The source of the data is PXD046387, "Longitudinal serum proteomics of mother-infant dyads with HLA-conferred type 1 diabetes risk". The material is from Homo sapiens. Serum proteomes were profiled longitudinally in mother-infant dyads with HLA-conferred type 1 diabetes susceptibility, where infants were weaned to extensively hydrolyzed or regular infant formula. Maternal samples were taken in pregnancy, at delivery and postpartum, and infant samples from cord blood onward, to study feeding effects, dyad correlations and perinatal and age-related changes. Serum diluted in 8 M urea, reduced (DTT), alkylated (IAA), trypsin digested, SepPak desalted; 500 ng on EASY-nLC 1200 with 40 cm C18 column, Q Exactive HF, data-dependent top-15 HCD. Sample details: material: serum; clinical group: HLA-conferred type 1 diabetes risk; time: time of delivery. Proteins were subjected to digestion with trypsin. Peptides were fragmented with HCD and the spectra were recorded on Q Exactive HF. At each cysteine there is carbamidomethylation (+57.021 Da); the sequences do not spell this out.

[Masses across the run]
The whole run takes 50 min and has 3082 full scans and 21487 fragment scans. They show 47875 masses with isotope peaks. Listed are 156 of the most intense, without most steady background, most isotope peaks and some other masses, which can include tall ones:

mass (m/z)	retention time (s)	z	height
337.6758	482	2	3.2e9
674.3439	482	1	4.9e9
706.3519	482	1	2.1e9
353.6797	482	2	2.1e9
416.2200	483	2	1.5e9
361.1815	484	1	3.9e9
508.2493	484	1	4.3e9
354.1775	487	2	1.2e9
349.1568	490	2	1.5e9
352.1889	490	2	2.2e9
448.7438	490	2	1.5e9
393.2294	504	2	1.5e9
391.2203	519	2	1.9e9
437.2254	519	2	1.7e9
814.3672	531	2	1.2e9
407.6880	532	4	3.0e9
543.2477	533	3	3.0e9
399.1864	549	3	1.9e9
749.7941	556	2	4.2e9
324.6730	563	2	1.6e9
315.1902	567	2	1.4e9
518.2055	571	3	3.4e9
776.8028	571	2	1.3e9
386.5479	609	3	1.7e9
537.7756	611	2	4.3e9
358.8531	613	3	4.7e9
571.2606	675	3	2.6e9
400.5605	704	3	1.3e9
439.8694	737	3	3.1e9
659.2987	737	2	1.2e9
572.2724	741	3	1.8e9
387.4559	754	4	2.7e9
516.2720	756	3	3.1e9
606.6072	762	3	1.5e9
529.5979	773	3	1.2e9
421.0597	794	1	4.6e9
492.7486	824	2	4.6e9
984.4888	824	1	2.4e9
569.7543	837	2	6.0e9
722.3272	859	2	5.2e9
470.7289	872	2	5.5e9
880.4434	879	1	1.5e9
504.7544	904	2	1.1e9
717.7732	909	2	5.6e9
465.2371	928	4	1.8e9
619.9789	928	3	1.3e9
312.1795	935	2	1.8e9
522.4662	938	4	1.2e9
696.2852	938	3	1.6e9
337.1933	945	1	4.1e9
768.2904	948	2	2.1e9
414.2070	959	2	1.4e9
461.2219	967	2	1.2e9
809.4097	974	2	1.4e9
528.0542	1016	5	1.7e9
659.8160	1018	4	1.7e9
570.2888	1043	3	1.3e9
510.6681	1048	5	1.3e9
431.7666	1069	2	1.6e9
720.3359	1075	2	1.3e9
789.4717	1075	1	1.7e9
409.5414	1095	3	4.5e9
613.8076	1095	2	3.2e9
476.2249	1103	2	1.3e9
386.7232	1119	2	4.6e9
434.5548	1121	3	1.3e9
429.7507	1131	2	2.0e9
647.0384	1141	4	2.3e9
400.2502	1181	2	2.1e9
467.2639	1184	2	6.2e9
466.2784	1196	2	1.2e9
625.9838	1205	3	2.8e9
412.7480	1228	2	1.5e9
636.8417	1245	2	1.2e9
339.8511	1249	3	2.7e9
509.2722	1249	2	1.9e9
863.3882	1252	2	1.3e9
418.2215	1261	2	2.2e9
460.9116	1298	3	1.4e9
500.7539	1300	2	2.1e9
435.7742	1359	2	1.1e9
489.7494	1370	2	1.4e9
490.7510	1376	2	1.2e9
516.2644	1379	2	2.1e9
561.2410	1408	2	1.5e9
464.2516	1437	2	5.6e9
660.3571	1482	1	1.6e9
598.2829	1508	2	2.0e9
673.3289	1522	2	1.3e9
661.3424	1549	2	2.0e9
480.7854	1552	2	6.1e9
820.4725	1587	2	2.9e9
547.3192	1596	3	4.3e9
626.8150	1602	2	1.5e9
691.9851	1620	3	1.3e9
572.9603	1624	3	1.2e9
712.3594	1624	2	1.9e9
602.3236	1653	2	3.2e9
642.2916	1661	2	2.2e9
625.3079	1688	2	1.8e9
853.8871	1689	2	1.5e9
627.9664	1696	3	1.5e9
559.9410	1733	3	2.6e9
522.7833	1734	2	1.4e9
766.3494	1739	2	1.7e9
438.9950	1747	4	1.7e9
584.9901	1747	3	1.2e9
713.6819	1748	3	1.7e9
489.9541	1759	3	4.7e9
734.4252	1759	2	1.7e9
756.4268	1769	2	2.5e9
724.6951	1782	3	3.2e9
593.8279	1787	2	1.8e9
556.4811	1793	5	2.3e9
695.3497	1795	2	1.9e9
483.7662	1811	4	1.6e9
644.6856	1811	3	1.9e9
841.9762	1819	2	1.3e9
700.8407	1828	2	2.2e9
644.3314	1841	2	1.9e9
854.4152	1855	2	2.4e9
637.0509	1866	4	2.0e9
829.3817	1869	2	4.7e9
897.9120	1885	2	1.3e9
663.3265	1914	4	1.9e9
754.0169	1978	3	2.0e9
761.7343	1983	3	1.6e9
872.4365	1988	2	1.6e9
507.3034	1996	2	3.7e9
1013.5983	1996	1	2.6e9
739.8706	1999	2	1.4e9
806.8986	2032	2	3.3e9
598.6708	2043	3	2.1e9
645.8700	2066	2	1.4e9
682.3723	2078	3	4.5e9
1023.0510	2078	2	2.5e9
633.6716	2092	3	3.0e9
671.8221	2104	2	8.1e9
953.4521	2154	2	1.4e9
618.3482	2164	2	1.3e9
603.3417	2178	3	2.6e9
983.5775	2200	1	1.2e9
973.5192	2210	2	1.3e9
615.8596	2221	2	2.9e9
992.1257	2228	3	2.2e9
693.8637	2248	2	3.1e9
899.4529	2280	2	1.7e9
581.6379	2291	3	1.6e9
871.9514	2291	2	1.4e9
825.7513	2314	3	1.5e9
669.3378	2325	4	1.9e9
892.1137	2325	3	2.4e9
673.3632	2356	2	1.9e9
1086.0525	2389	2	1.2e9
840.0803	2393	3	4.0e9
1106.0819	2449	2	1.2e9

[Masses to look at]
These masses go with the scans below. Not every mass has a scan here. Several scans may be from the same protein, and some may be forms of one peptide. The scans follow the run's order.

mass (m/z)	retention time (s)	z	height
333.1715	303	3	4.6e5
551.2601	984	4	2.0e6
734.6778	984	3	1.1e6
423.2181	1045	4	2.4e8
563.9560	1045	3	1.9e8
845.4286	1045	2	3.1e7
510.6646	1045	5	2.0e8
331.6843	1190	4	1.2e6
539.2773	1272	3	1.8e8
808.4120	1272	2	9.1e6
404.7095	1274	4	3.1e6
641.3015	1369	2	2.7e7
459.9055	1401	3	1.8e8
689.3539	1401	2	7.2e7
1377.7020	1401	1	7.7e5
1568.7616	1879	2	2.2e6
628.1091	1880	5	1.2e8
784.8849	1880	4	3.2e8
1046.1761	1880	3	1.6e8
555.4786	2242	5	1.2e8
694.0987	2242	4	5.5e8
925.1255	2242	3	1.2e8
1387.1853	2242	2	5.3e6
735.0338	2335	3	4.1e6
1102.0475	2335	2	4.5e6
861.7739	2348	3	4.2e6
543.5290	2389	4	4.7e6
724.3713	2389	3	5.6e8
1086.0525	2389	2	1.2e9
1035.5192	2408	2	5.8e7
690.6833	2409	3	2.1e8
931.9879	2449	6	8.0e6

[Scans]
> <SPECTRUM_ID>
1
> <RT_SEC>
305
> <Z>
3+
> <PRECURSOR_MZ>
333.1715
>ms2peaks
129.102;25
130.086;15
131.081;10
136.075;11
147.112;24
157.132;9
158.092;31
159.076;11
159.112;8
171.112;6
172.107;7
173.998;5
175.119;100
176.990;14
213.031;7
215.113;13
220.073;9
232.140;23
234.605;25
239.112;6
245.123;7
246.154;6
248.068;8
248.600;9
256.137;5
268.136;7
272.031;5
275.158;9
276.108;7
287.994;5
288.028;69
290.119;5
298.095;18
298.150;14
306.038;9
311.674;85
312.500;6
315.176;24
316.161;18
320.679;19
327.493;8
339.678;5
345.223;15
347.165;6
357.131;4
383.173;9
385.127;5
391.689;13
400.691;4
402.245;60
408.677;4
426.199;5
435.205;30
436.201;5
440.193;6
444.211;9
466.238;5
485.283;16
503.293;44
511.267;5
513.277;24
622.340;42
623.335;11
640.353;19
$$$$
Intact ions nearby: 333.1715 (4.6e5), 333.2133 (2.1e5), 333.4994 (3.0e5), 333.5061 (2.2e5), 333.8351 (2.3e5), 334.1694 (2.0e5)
Best hit: no confident match

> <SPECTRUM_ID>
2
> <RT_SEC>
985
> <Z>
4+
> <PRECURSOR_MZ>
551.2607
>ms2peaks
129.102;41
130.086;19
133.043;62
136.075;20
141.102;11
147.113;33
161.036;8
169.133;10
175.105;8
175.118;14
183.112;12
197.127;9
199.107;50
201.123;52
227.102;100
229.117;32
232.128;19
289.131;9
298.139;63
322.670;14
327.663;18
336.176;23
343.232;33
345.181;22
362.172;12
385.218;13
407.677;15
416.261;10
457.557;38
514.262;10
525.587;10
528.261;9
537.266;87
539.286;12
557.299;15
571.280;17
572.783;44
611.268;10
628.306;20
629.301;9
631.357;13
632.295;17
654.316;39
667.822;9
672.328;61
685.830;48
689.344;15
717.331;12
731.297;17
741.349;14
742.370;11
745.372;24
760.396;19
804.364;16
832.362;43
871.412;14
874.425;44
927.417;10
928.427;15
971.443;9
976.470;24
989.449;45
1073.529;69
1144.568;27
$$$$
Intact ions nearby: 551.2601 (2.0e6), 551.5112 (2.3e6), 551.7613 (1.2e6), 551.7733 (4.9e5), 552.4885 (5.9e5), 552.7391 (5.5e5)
Best hit: N[+0.9840]LREGTCPEAPTDECKPVK
P(correct): 95%
Source protein: Serotransferrin (TF, P02787)
Fragment ions: {"y1-H2O": 129.10, "y1-NH3": 130.09, "immonium C(cam)": 133.04, "y1": 147.11, "int PV-CO": 169.13, "int PV": 197.13, "int PT": 199.11, "a2": 201.12, "int PE": 227.10, "b2": 229.12, "int CK": 289.13, "int PEA": 298.14, "b6-H2O^2": 327.66, "y3": 343.23, "b3": 385.22, "b7-H2O^2": 407.68, "y12^3": 457.56, "b4": 514.26, "y9-H2O^2": 528.26, "y9^2": 537.27, "b5": 571.28, "y10^2": 572.78, "int PEAPTD": 611.27, "y11-H2O^2": 628.31, "y5": 631.36, "b6-H2O": 654.32, "b6": 672.33, "y12^2": 685.83, "int PTDECK": 731.30, "y6": 760.40, "a7": 804.36, "b7": 832.36, "y8": 976.47, "y9": 1073.53, "y10": 1144.57}

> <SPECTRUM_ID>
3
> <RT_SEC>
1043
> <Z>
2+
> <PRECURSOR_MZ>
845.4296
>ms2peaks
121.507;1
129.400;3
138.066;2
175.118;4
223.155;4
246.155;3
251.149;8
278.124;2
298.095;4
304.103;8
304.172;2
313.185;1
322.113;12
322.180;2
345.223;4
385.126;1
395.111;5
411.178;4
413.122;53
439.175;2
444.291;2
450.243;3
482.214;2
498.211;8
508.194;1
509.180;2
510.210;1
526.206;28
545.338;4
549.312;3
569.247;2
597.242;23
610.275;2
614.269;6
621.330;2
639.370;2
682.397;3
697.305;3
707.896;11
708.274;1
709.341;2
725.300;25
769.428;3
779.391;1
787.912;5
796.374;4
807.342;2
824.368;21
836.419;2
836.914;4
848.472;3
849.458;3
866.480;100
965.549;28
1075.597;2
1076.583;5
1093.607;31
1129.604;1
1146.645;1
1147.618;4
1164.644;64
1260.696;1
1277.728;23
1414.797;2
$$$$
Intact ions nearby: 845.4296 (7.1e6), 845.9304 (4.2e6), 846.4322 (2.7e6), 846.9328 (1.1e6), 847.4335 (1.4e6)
Best hit: DCHLAQVPSHTVVAR
P(correct): 99%
Source protein: Serotransferrin (TF, P02787)
Fragment ions: {"y1": 175.12, "int HL-CO": 223.16, "y2": 246.16, "int HL": 251.15, "int CH": 298.10, "int LAQ": 313.19, "y3": 345.22, "a3": 385.13, "b3-H2O": 395.11, "int CHL": 411.18, "b3": 413.12, "y4": 444.29, "int HLAQ": 450.24, "int CHLA": 482.21, "a4": 498.21, "b4-H2O": 508.19, "b4": 526.21, "y5": 545.34, "a5": 569.25, "b5": 597.24, "int PSHTVV": 621.33, "y12^2": 639.37, "y6": 682.40, "a6": 697.31, "y13^2": 707.90, "b6-NH3": 708.27, "b6": 725.30, "y7": 769.43, "y14^2": 787.91, "a7": 796.37, "b7-NH3": 807.34, "b7": 824.37, "parent-H2O^2": 836.42, "parent-NH3^2": 836.91, "y8-H2O": 848.47, "y8-NH3": 849.46, "y8": 866.48, "y9": 965.55, "y10-H2O": 1075.60, "y10-NH3": 1076.58, "y10": 1093.61, "y11-NH3": 1147.62, "y11": 1164.64, "y12-NH3": 1260.70, "y12": 1277.73, "y13": 1414.80}

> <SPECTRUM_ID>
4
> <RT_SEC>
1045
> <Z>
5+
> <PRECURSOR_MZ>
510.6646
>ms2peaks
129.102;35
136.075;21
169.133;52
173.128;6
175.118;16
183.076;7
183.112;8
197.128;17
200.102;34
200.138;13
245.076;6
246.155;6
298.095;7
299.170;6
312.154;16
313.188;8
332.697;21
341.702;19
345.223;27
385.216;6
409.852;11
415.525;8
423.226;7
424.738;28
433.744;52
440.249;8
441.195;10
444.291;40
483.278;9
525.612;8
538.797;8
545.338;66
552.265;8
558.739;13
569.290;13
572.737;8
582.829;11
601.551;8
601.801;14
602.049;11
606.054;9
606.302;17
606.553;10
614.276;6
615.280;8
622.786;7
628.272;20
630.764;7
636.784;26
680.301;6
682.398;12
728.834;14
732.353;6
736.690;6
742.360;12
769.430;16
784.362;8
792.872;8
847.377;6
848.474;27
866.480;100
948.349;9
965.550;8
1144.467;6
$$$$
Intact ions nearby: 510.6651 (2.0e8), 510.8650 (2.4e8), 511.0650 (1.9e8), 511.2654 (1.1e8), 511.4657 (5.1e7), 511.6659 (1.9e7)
Against scan 3, this peptide measures about 859.44 Da heavier. Recurring here: that scan's y2, y3, y4, y5, y6, y7, y8 and y9.
Best hit: KPVDEYKDCHLAQVPSHTVVAR
P(correct): 99%
Source protein: Serotransferrin (TF, P02787)
Fragment ions: {"immonium Y": 136.08, "int PV-CO": 169.13, "y1": 175.12, "int PV": 197.13, "int AQ": 200.10, "int DE": 245.08, "y2": 246.16, "int CH": 298.10, "int AQV": 299.17, "int PVD": 312.15, "int LAQ": 313.19, "y6-H2O^2": 332.70, "y6^2": 341.70, "y3": 345.22, "y7^2": 385.22, "b4-NH3": 423.23, "y8-H2O^2": 424.74, "y8^2": 433.74, "b4": 440.25, "int PVDE": 441.20, "y4": 444.29, "y9^2": 483.28, "y14^3": 525.61, "y10-NH3^2": 538.80, "y5": 545.34, "b5-NH3": 552.27, "b5": 569.29, "y11^2": 582.83, "b10-NH3^2": 628.27, "b10^2": 636.78, "y6": 682.40, "b6": 732.35, "y19^3": 742.36, "y7": 769.43, "b13-NH3^2": 784.36, "b13^2": 792.87, "y8-H2O": 848.47, "y8": 866.48, "y9": 965.55}

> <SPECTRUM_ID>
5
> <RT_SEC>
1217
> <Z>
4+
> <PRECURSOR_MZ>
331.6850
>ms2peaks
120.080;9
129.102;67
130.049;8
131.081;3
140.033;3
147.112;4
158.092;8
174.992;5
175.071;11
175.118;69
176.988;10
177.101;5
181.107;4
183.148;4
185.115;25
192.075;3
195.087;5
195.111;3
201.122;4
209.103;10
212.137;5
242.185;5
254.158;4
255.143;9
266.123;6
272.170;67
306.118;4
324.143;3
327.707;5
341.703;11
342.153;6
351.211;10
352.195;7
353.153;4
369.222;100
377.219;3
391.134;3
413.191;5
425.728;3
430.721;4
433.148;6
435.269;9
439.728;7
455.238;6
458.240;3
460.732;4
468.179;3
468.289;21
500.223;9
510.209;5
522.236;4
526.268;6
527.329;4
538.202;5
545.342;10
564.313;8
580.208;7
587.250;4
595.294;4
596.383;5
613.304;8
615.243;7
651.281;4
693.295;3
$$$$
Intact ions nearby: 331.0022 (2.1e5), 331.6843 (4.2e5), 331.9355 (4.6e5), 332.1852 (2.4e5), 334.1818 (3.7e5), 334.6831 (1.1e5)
Best hit: DSAHGFLKVPPR
P(correct): 99%
Source protein: Serotransferrin (TF, P02787)
Fragment ions: {"immonium F": 120.08, "y1-NH3": 158.09, "a2": 175.07, "y1": 175.12, "int AH-CO": 181.11, "y3^2": 185.12, "int HG": 195.09, "int PP": 195.11, "int AH": 209.10, "int LK": 242.19, "y2-H2O": 254.16, "y2-NH3": 255.14, "int AHG": 266.12, "y2": 272.17, "int HGF": 342.15, "y3-H2O": 351.21, "y3-NH3": 352.20, "int SAHG": 353.15, "y3": 369.22, "int AHGF": 413.19, "int HGFL": 455.24, "b5": 468.18, "y4": 468.29, "a6": 587.25, "y5": 596.38, "b6": 615.24}

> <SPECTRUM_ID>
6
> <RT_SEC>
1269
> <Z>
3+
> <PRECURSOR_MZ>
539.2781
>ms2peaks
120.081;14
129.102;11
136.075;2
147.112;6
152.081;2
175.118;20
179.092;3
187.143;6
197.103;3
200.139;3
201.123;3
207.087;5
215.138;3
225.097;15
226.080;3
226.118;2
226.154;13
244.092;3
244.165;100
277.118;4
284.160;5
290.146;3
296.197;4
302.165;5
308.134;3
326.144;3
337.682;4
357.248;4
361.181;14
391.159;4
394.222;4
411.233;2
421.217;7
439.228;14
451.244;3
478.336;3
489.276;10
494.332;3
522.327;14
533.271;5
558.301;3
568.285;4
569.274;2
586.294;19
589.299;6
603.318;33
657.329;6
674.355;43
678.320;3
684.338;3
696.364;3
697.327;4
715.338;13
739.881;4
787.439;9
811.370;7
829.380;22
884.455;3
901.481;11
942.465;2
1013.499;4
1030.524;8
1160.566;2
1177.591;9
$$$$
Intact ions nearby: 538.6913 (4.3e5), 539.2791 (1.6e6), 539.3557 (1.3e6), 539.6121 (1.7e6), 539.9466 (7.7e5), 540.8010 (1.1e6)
Best hit: HSTIFENLANKADR
P(correct): 99%
Source protein: Serotransferrin (TF, P02787)
Fragment ions: {"immonium F": 120.08, "y1": 175.12, "int TI-CO": 187.14, "a2": 197.10, "int KA": 200.14, "b2-H2O": 207.09, "int TI": 215.14, "b2": 225.10, "int EN-H2O": 226.08, "int EN": 244.09, "int FE": 277.12, "y2": 290.15, "y5^2": 302.17, "b3-H2O": 308.13, "b3": 326.14, "y6^2": 337.68, "y3": 361.18, "int FEN": 391.16, "y7^2": 394.22, "a4": 411.23, "b4-H2O": 421.22, "b4": 439.23, "y8^2": 451.24, "y4": 489.28, "parent-H2O^3": 533.27, "a5": 558.30, "b5-H2O": 568.29, "b5": 586.29, "y10^2": 589.30, "y5": 603.32, "y6-NH3": 657.33, "y6": 674.36, "y12^2": 696.36, "b6-H2O": 697.33, "b6": 715.34, "y13^2": 739.88, "y7": 787.44, "b7-H2O": 811.37, "b7": 829.38, "y8-NH3": 884.46, "y8": 901.48, "b8": 942.47, "b9": 1013.50, "y9": 1030.52, "y10-NH3": 1160.57, "y10": 1177.59}

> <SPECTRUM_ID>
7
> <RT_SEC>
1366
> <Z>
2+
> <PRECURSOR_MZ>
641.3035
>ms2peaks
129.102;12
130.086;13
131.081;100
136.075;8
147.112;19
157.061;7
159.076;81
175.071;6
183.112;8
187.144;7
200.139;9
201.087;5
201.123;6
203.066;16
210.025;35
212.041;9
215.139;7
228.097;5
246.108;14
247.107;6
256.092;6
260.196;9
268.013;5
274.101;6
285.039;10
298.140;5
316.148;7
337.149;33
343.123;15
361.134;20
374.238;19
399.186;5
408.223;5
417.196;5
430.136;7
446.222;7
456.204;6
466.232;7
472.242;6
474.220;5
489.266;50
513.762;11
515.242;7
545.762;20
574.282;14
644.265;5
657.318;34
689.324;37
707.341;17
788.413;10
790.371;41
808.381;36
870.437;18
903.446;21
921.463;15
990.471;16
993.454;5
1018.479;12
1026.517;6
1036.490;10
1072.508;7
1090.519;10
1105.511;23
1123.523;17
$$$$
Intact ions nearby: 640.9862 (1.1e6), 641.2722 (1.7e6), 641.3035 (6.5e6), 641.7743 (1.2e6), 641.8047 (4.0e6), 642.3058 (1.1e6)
Best hit: SASDLTW[+31.9898]DNLK
P(correct): 90%
Source protein: Serotransferrin (TF, P02787)
Fragment ions: {"y1-H2O": 129.10, "y1-NH3": 130.09, "a2": 131.08, "y1": 147.11, "b2": 159.08, "int SD-CO": 175.07, "int LT-CO": 187.14, "int SD": 203.07, "int LT": 215.14, "b3-H2O": 228.10, "b3": 246.11, "int ASD-H2O": 256.09, "y2": 260.20, "int ASD": 274.10, "int SDL-H2O": 298.14, "int SDL": 316.15, "b4-H2O": 343.12, "b4": 361.13, "y3": 374.24, "int SDLT": 417.20, "a5": 446.22, "b5-H2O": 456.20, "y4-NH3": 472.24, "b5": 474.22, "y4": 489.27, "y5-H2O": 689.32, "y5": 707.34, "y6-H2O": 790.37, "y6": 808.38, "y7-H2O": 903.45, "y7": 921.46, "y8-H2O": 1018.48, "y8": 1036.49, "y9-H2O": 1105.51, "y9": 1123.52}

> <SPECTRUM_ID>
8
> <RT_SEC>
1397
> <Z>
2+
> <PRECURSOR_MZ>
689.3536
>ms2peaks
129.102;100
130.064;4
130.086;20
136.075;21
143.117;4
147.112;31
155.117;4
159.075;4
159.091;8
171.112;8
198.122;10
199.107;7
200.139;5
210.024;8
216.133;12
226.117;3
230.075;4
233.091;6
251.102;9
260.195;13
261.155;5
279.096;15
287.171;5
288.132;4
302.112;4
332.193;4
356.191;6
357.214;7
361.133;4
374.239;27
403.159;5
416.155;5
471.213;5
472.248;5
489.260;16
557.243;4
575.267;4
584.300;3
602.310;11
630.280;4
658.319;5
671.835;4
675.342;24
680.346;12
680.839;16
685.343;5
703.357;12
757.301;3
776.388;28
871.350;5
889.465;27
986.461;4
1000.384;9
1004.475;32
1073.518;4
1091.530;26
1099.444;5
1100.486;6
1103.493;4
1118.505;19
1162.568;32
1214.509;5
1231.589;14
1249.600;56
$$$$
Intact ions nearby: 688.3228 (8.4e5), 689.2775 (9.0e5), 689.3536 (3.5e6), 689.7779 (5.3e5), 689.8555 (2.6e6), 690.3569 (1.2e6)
Against scan 7, the neutral mass is about 96.10 Da heavier. The peaks in common include that scan's y1, y2, y3 and y4.
Best hit: KSASDLTWDNLK
P(correct): 99%
Source protein: Serotransferrin (TF, P02787)
Fragment ions: {"y1-H2O": 129.10, "y1-NH3": 130.09, "y1": 147.11, "int SA": 159.08, "immonium W": 159.09, "b2-H2O": 198.12, "b2-NH3": 199.11, "b2": 216.13, "int DN": 230.08, "y2": 260.20, "b3": 287.17, "int TW": 288.13, "int WD": 302.11, "b4-H2O": 356.19, "y3-NH3": 357.21, "int SASD": 361.13, "y3": 374.24, "int TWD": 403.16, "int WDN": 416.16, "b5-H2O": 471.21, "y4": 489.26, "b6-H2O": 584.30, "b6": 602.31, "y5-NH3": 658.32, "y5": 675.34, "parent-H2O^2": 680.35, "parent-NH3^2": 680.84, "b7-H2O": 685.34, "b7": 703.36, "y6": 776.39, "y7": 889.47, "y9-H2O": 1073.52, "y9": 1091.53, "b10-H2O": 1100.49, "b10": 1118.51, "y10": 1162.57, "b11": 1231.59, "y11": 1249.60}

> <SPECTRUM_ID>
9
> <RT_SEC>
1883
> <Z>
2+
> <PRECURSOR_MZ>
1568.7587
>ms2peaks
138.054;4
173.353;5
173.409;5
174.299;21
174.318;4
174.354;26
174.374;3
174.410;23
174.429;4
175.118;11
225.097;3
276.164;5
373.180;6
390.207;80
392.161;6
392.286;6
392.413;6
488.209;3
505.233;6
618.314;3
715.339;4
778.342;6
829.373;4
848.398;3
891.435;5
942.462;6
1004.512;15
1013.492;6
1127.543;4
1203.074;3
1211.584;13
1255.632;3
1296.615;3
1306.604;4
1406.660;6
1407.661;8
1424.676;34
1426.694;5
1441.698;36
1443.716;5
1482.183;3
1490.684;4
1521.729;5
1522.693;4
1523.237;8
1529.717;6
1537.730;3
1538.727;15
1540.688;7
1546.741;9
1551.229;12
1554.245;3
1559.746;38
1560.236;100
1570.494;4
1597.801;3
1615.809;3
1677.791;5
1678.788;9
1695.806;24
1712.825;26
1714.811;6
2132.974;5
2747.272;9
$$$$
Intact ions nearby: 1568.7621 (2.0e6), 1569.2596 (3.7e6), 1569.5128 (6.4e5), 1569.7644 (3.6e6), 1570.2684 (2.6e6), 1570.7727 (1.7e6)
Compared with scan 6, this peptide measures about 1520.69 Da heavier. Shared peaks include that scan's b2, b6, b7, b8, b9 and y1. Shifted by that mass, divided by the ion's charge: that scan's y8^2 to 1211.58 (y20^2 here).
Best hit: HSTIFENLANKADRDQYELLCLDNTR
P(correct): 99%
Source protein: Serotransferrin (TF, P02787)
Fragment ions: {"y1": 175.12, "b2": 225.10, "y2": 276.16, "y3-NH3": 373.18, "y3": 390.21, "y4-NH3": 488.21, "y4": 505.23, "y5": 618.31, "b6": 715.34, "y6": 778.34, "b7": 829.37, "y13^2": 848.40, "y7": 891.44, "b8": 942.46, "y8": 1004.51, "b9": 1013.49, "b10": 1127.54, "y20-NH3^2": 1203.07, "y20^2": 1211.58, "b11": 1255.63, "y10": 1296.62, "y11-H2O": 1406.66, "y11-NH3": 1407.66, "y11": 1424.68, "b13": 1441.70, "parent-H2O^2": 1559.75, "parent-NH3^2": 1560.24, "b14": 1597.80, "y13-H2O": 1677.79, "y13-NH3": 1678.79, "y13": 1695.81, "b15": 1712.83, "b18": 2132.97, "b23": 2747.27}

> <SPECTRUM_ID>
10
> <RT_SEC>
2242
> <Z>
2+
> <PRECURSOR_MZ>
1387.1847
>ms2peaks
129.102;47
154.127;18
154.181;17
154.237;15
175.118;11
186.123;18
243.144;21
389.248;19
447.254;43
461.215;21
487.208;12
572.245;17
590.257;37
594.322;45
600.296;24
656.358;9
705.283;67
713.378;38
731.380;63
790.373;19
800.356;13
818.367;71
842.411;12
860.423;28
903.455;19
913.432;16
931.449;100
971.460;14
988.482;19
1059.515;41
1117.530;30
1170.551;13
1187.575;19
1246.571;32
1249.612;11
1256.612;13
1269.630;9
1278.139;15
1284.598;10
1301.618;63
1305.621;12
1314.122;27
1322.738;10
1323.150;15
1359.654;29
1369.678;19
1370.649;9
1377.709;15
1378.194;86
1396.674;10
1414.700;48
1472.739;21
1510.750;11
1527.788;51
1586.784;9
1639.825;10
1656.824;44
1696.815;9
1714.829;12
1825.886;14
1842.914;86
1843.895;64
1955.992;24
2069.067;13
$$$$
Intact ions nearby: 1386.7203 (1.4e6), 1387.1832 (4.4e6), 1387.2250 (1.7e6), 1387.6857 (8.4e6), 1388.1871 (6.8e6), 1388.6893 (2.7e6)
Best hit: SMGGKEDLIWELLNQAQEHFGKDK
P(correct): 99%
Source protein: Serotransferrin (TF, P02787)
Fragment ions: {"y1-H2O": 129.10, "int GK": 186.12, "int GGK": 243.14, "y4": 447.25, "b5": 461.22, "b6-H2O": 572.25, "b6": 590.26, "y5": 594.32, "b7": 705.28, "y6": 731.38, "a8": 790.37, "b8-H2O": 800.36, "b8": 818.37, "y7-H2O": 842.41, "y7": 860.42, "a9": 903.46, "b9-H2O": 913.43, "b9": 931.45, "y8-NH3": 971.46, "y8": 988.48, "y9": 1059.52, "b10": 1117.53, "y10-NH3": 1170.55, "y10": 1187.58, "b11": 1246.57, "b22^2": 1256.61, "y22-NH3^2": 1269.63, "y22^2": 1278.14, "y11-NH3": 1284.60, "y11": 1301.62, "b23-NH3^2": 1305.62, "b23^2": 1314.12, "b12": 1359.65, "y12": 1414.70, "b13": 1472.74, "y13-NH3": 1510.75, "y13": 1527.79, "b14": 1586.78, "y14": 1656.82, "b15-H2O": 1696.82, "b15": 1714.83, "y15-NH3": 1825.89, "y15": 1842.91, "y16": 1955.99, "y17": 2069.07}

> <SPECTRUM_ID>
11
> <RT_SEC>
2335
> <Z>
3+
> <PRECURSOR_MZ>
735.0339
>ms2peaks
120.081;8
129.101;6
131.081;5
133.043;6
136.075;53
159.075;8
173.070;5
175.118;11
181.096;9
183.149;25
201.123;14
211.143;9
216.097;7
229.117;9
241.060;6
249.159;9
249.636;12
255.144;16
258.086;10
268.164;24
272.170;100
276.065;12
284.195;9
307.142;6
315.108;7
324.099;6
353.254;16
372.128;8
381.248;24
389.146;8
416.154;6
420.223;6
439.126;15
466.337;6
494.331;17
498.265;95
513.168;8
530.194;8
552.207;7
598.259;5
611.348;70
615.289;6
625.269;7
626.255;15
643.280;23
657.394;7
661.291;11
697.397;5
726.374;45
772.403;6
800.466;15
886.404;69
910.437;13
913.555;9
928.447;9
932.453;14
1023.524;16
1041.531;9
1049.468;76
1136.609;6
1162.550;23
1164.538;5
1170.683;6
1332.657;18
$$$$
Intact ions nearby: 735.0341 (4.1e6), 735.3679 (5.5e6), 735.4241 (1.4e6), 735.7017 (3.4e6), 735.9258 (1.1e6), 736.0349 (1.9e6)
Best hit: SAGW[+31.9898]NIPIGLLYCDLPEPR
P(correct): 90%
Source protein: Serotransferrin (TF, P02787)
Fragment ions: {"a2": 131.08, "immonium C(cam)": 133.04, "immonium Y": 136.08, "b2": 159.08, "y1": 175.12, "int IP-CO": 183.15, "int DL-CO": 201.12, "int IP": 211.14, "b3": 216.10, "int DL": 229.12, "y4^2": 249.64, "y2-NH3": 255.14, "int PIG": 268.16, "y2": 272.17, "int CD": 276.07, "int IGL": 284.20, "int YC": 324.10, "int IPIG": 381.25, "int CDL": 389.15, "b4-H2O": 416.15, "int YCD": 439.13, "int PIGLL": 494.33, "y4": 498.27, "b5-H2O": 530.19, "int LYCD": 552.21, "y5": 611.35, "b6-H2O": 643.28, "int PIGLLY": 657.39, "b6": 661.29, "y6": 726.37, "y7": 886.40, "b9-H2O": 910.44, "b9": 928.45, "b10-H2O": 1023.52, "b10": 1041.53, "y8": 1049.47, "b11-H2O": 1136.61, "y9": 1162.55, "y11": 1332.66}

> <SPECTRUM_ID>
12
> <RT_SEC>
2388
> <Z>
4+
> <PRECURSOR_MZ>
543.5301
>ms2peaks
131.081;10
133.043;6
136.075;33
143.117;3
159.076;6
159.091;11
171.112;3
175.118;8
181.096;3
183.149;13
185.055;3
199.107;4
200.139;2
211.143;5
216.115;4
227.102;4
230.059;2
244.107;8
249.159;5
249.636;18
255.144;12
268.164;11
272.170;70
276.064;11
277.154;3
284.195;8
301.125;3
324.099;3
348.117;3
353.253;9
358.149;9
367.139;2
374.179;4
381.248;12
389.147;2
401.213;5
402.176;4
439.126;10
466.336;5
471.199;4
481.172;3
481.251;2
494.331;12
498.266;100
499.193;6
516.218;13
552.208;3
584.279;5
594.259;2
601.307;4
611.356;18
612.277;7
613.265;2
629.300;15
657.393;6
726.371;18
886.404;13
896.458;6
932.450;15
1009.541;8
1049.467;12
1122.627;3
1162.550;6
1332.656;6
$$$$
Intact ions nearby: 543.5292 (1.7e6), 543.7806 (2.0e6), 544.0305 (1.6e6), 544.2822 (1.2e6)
Compared with scan 11, the neutral mass is about 31.99 Da lighter. Shared peaks include scan 11's y1, y2, y4, y4^2, y7, y8, y9 and y11. Shifted by that mass: that scan's b6 to 629.30, b9 to 896.46, b10 to 1009.54.
Best hit: SAGWNIPIGLLYCDLPEPR
P(correct): 99%
Source protein: Serotransferrin (TF, P02787)
Fragment ions: {"a2": 131.08, "immonium C(cam)": 133.04, "immonium Y": 136.08, "int IG-CO": 143.12, "b2": 159.08, "immonium W": 159.09, "int IG": 171.11, "y1": 175.12, "int IP-CO": 183.15, "int PE-CO": 199.11, "int IP": 211.14, "int PE": 227.10, "int GW": 244.11, "int LY-CO": 249.16, "y4^2": 249.64, "y2-NH3": 255.14, "int PIG": 268.16, "y2": 272.17, "int CD": 276.06, "int LY": 277.15, "int IGL": 284.20, "int YC": 324.10, "int GWN": 358.15, "a4": 374.18, "int IPIG": 381.25, "int CDL": 389.15, "y3": 401.21, "b4": 402.18, "int YCD": 439.13, "int PIGLL": 494.33, "y4": 498.27, "b5-NH3": 499.19, "b5": 516.22, "int LYCD": 552.21, "a6": 601.31, "b6-NH3": 612.28, "b6": 629.30, "int PIGLLY": 657.39, "y7": 886.40, "b9": 896.46, "b10": 1009.54, "y8": 1049.47, "b11": 1122.63, "y9": 1162.55, "y11": 1332.66}

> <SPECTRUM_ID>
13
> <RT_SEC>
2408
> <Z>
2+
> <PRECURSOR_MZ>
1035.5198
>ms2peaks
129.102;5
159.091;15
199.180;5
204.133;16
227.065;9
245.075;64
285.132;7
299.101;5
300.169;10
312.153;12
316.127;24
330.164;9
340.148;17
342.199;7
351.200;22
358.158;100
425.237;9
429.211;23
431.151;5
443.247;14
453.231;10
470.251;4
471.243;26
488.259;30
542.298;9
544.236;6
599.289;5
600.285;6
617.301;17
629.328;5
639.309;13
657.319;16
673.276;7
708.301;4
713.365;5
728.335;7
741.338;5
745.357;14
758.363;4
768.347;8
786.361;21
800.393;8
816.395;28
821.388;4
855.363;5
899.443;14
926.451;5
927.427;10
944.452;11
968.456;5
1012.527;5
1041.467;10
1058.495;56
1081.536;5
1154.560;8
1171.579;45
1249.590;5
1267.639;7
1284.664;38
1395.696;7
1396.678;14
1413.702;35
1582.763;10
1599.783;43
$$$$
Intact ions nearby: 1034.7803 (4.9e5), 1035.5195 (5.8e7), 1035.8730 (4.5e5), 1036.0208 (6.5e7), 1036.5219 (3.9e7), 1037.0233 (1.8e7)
Best hit: EDLIWELLNQAQEHFGK
P(correct): 99%
Source protein: Serotransferrin (TF, P02787)
Fragment ions: {"y1-H2O": 129.10, "immonium W": 159.09, "y2": 204.13, "b2-H2O": 227.07, "b2": 245.08, "int HF": 285.13, "int IW": 300.17, "int WE": 316.13, "a3": 330.16, "b3-H2O": 340.15, "int DLI": 342.20, "y3": 351.20, "b3": 358.16, "int IWE": 429.21, "a4": 443.25, "b4-H2O": 453.23, "y4-H2O": 470.25, "b4": 471.24, "y4": 488.26, "int LIWE": 542.30, "y5-H2O": 599.29, "y5": 617.30, "a5": 629.33, "b5-H2O": 639.31, "b5": 657.32, "y6-NH3": 728.34, "y6": 745.36, "a6": 758.36, "b6-H2O": 768.35, "b6": 786.36, "y13^2": 800.39, "y7": 816.40, "b7": 899.44, "y8-NH3": 927.43, "y8": 944.45, "b8": 1012.53, "y9-NH3": 1041.47, "y9": 1058.50, "y10-NH3": 1154.56, "y10": 1171.58, "y11-NH3": 1267.64, "y11": 1284.66, "y12-H2O": 1395.70, "y12-NH3": 1396.68, "y12": 1413.70, "b13": 1582.76, "y13": 1599.78}

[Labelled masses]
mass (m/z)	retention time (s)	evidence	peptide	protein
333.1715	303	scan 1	not assigned	-
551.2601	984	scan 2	N[+0.9840]LREGTCPEAPTDECKPVK	TF
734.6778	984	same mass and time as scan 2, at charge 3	N[+0.9840]LREGTCPEAPTDECKPVK	TF
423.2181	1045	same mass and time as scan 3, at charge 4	DCHLAQVPSHTVVAR	TF
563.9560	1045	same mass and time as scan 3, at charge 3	DCHLAQVPSHTVVAR	TF
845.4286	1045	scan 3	DCHLAQVPSHTVVAR	TF
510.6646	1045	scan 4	KPVDEYKDCHLAQVPSHTVVAR	TF
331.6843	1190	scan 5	DSAHGFLKVPPR	TF
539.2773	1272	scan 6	HSTIFENLANKADR	TF
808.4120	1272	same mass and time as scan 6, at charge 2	HSTIFENLANKADR	TF
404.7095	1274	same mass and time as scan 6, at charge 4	HSTIFENLANKADR	TF
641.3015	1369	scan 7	SASDLTW[+31.9898]DNLK	TF
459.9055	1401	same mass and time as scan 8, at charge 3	KSASDLTWDNLK	TF
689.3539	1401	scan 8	KSASDLTWDNLK	TF
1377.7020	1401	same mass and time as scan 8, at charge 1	KSASDLTWDNLK	TF
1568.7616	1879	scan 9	HSTIFENLANKADRDQYELLCLDNTR	TF
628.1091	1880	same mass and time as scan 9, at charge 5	HSTIFENLANKADRDQYELLCLDNTR	TF
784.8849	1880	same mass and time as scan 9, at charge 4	HSTIFENLANKADRDQYELLCLDNTR	TF
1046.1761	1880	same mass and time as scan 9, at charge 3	HSTIFENLANKADRDQYELLCLDNTR	TF
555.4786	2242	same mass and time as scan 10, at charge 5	SMGGKEDLIWELLNQAQEHFGKDK	TF
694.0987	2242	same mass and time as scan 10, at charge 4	SMGGKEDLIWELLNQAQEHFGKDK	TF
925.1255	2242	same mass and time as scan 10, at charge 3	SMGGKEDLIWELLNQAQEHFGKDK	TF
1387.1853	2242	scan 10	SMGGKEDLIWELLNQAQEHFGKDK	TF
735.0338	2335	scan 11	SAGW[+31.9898]NIPIGLLYCDLPEPR	TF
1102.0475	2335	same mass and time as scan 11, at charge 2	SAGW[+31.9898]NIPIGLLYCDLPEPR	TF
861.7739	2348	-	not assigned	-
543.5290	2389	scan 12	SAGWNIPIGLLYCDLPEPR	TF
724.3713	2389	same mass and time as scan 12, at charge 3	SAGWNIPIGLLYCDLPEPR	TF
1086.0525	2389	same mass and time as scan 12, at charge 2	SAGWNIPIGLLYCDLPEPR	TF
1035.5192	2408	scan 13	EDLIWELLNQAQEHFGK	TF
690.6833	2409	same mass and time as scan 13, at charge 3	EDLIWELLNQAQEHFGK	TF
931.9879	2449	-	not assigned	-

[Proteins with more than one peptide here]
- Scans 2, 3, 4, 5, 6, 7, 8, 9, 10, 11, 12 and 13: 11 peptides of Serotransferrin (TF, P02787). These scans cover residues 144-162, 226-297, 316-327, 344-362 and 453-464 of its 698 residues.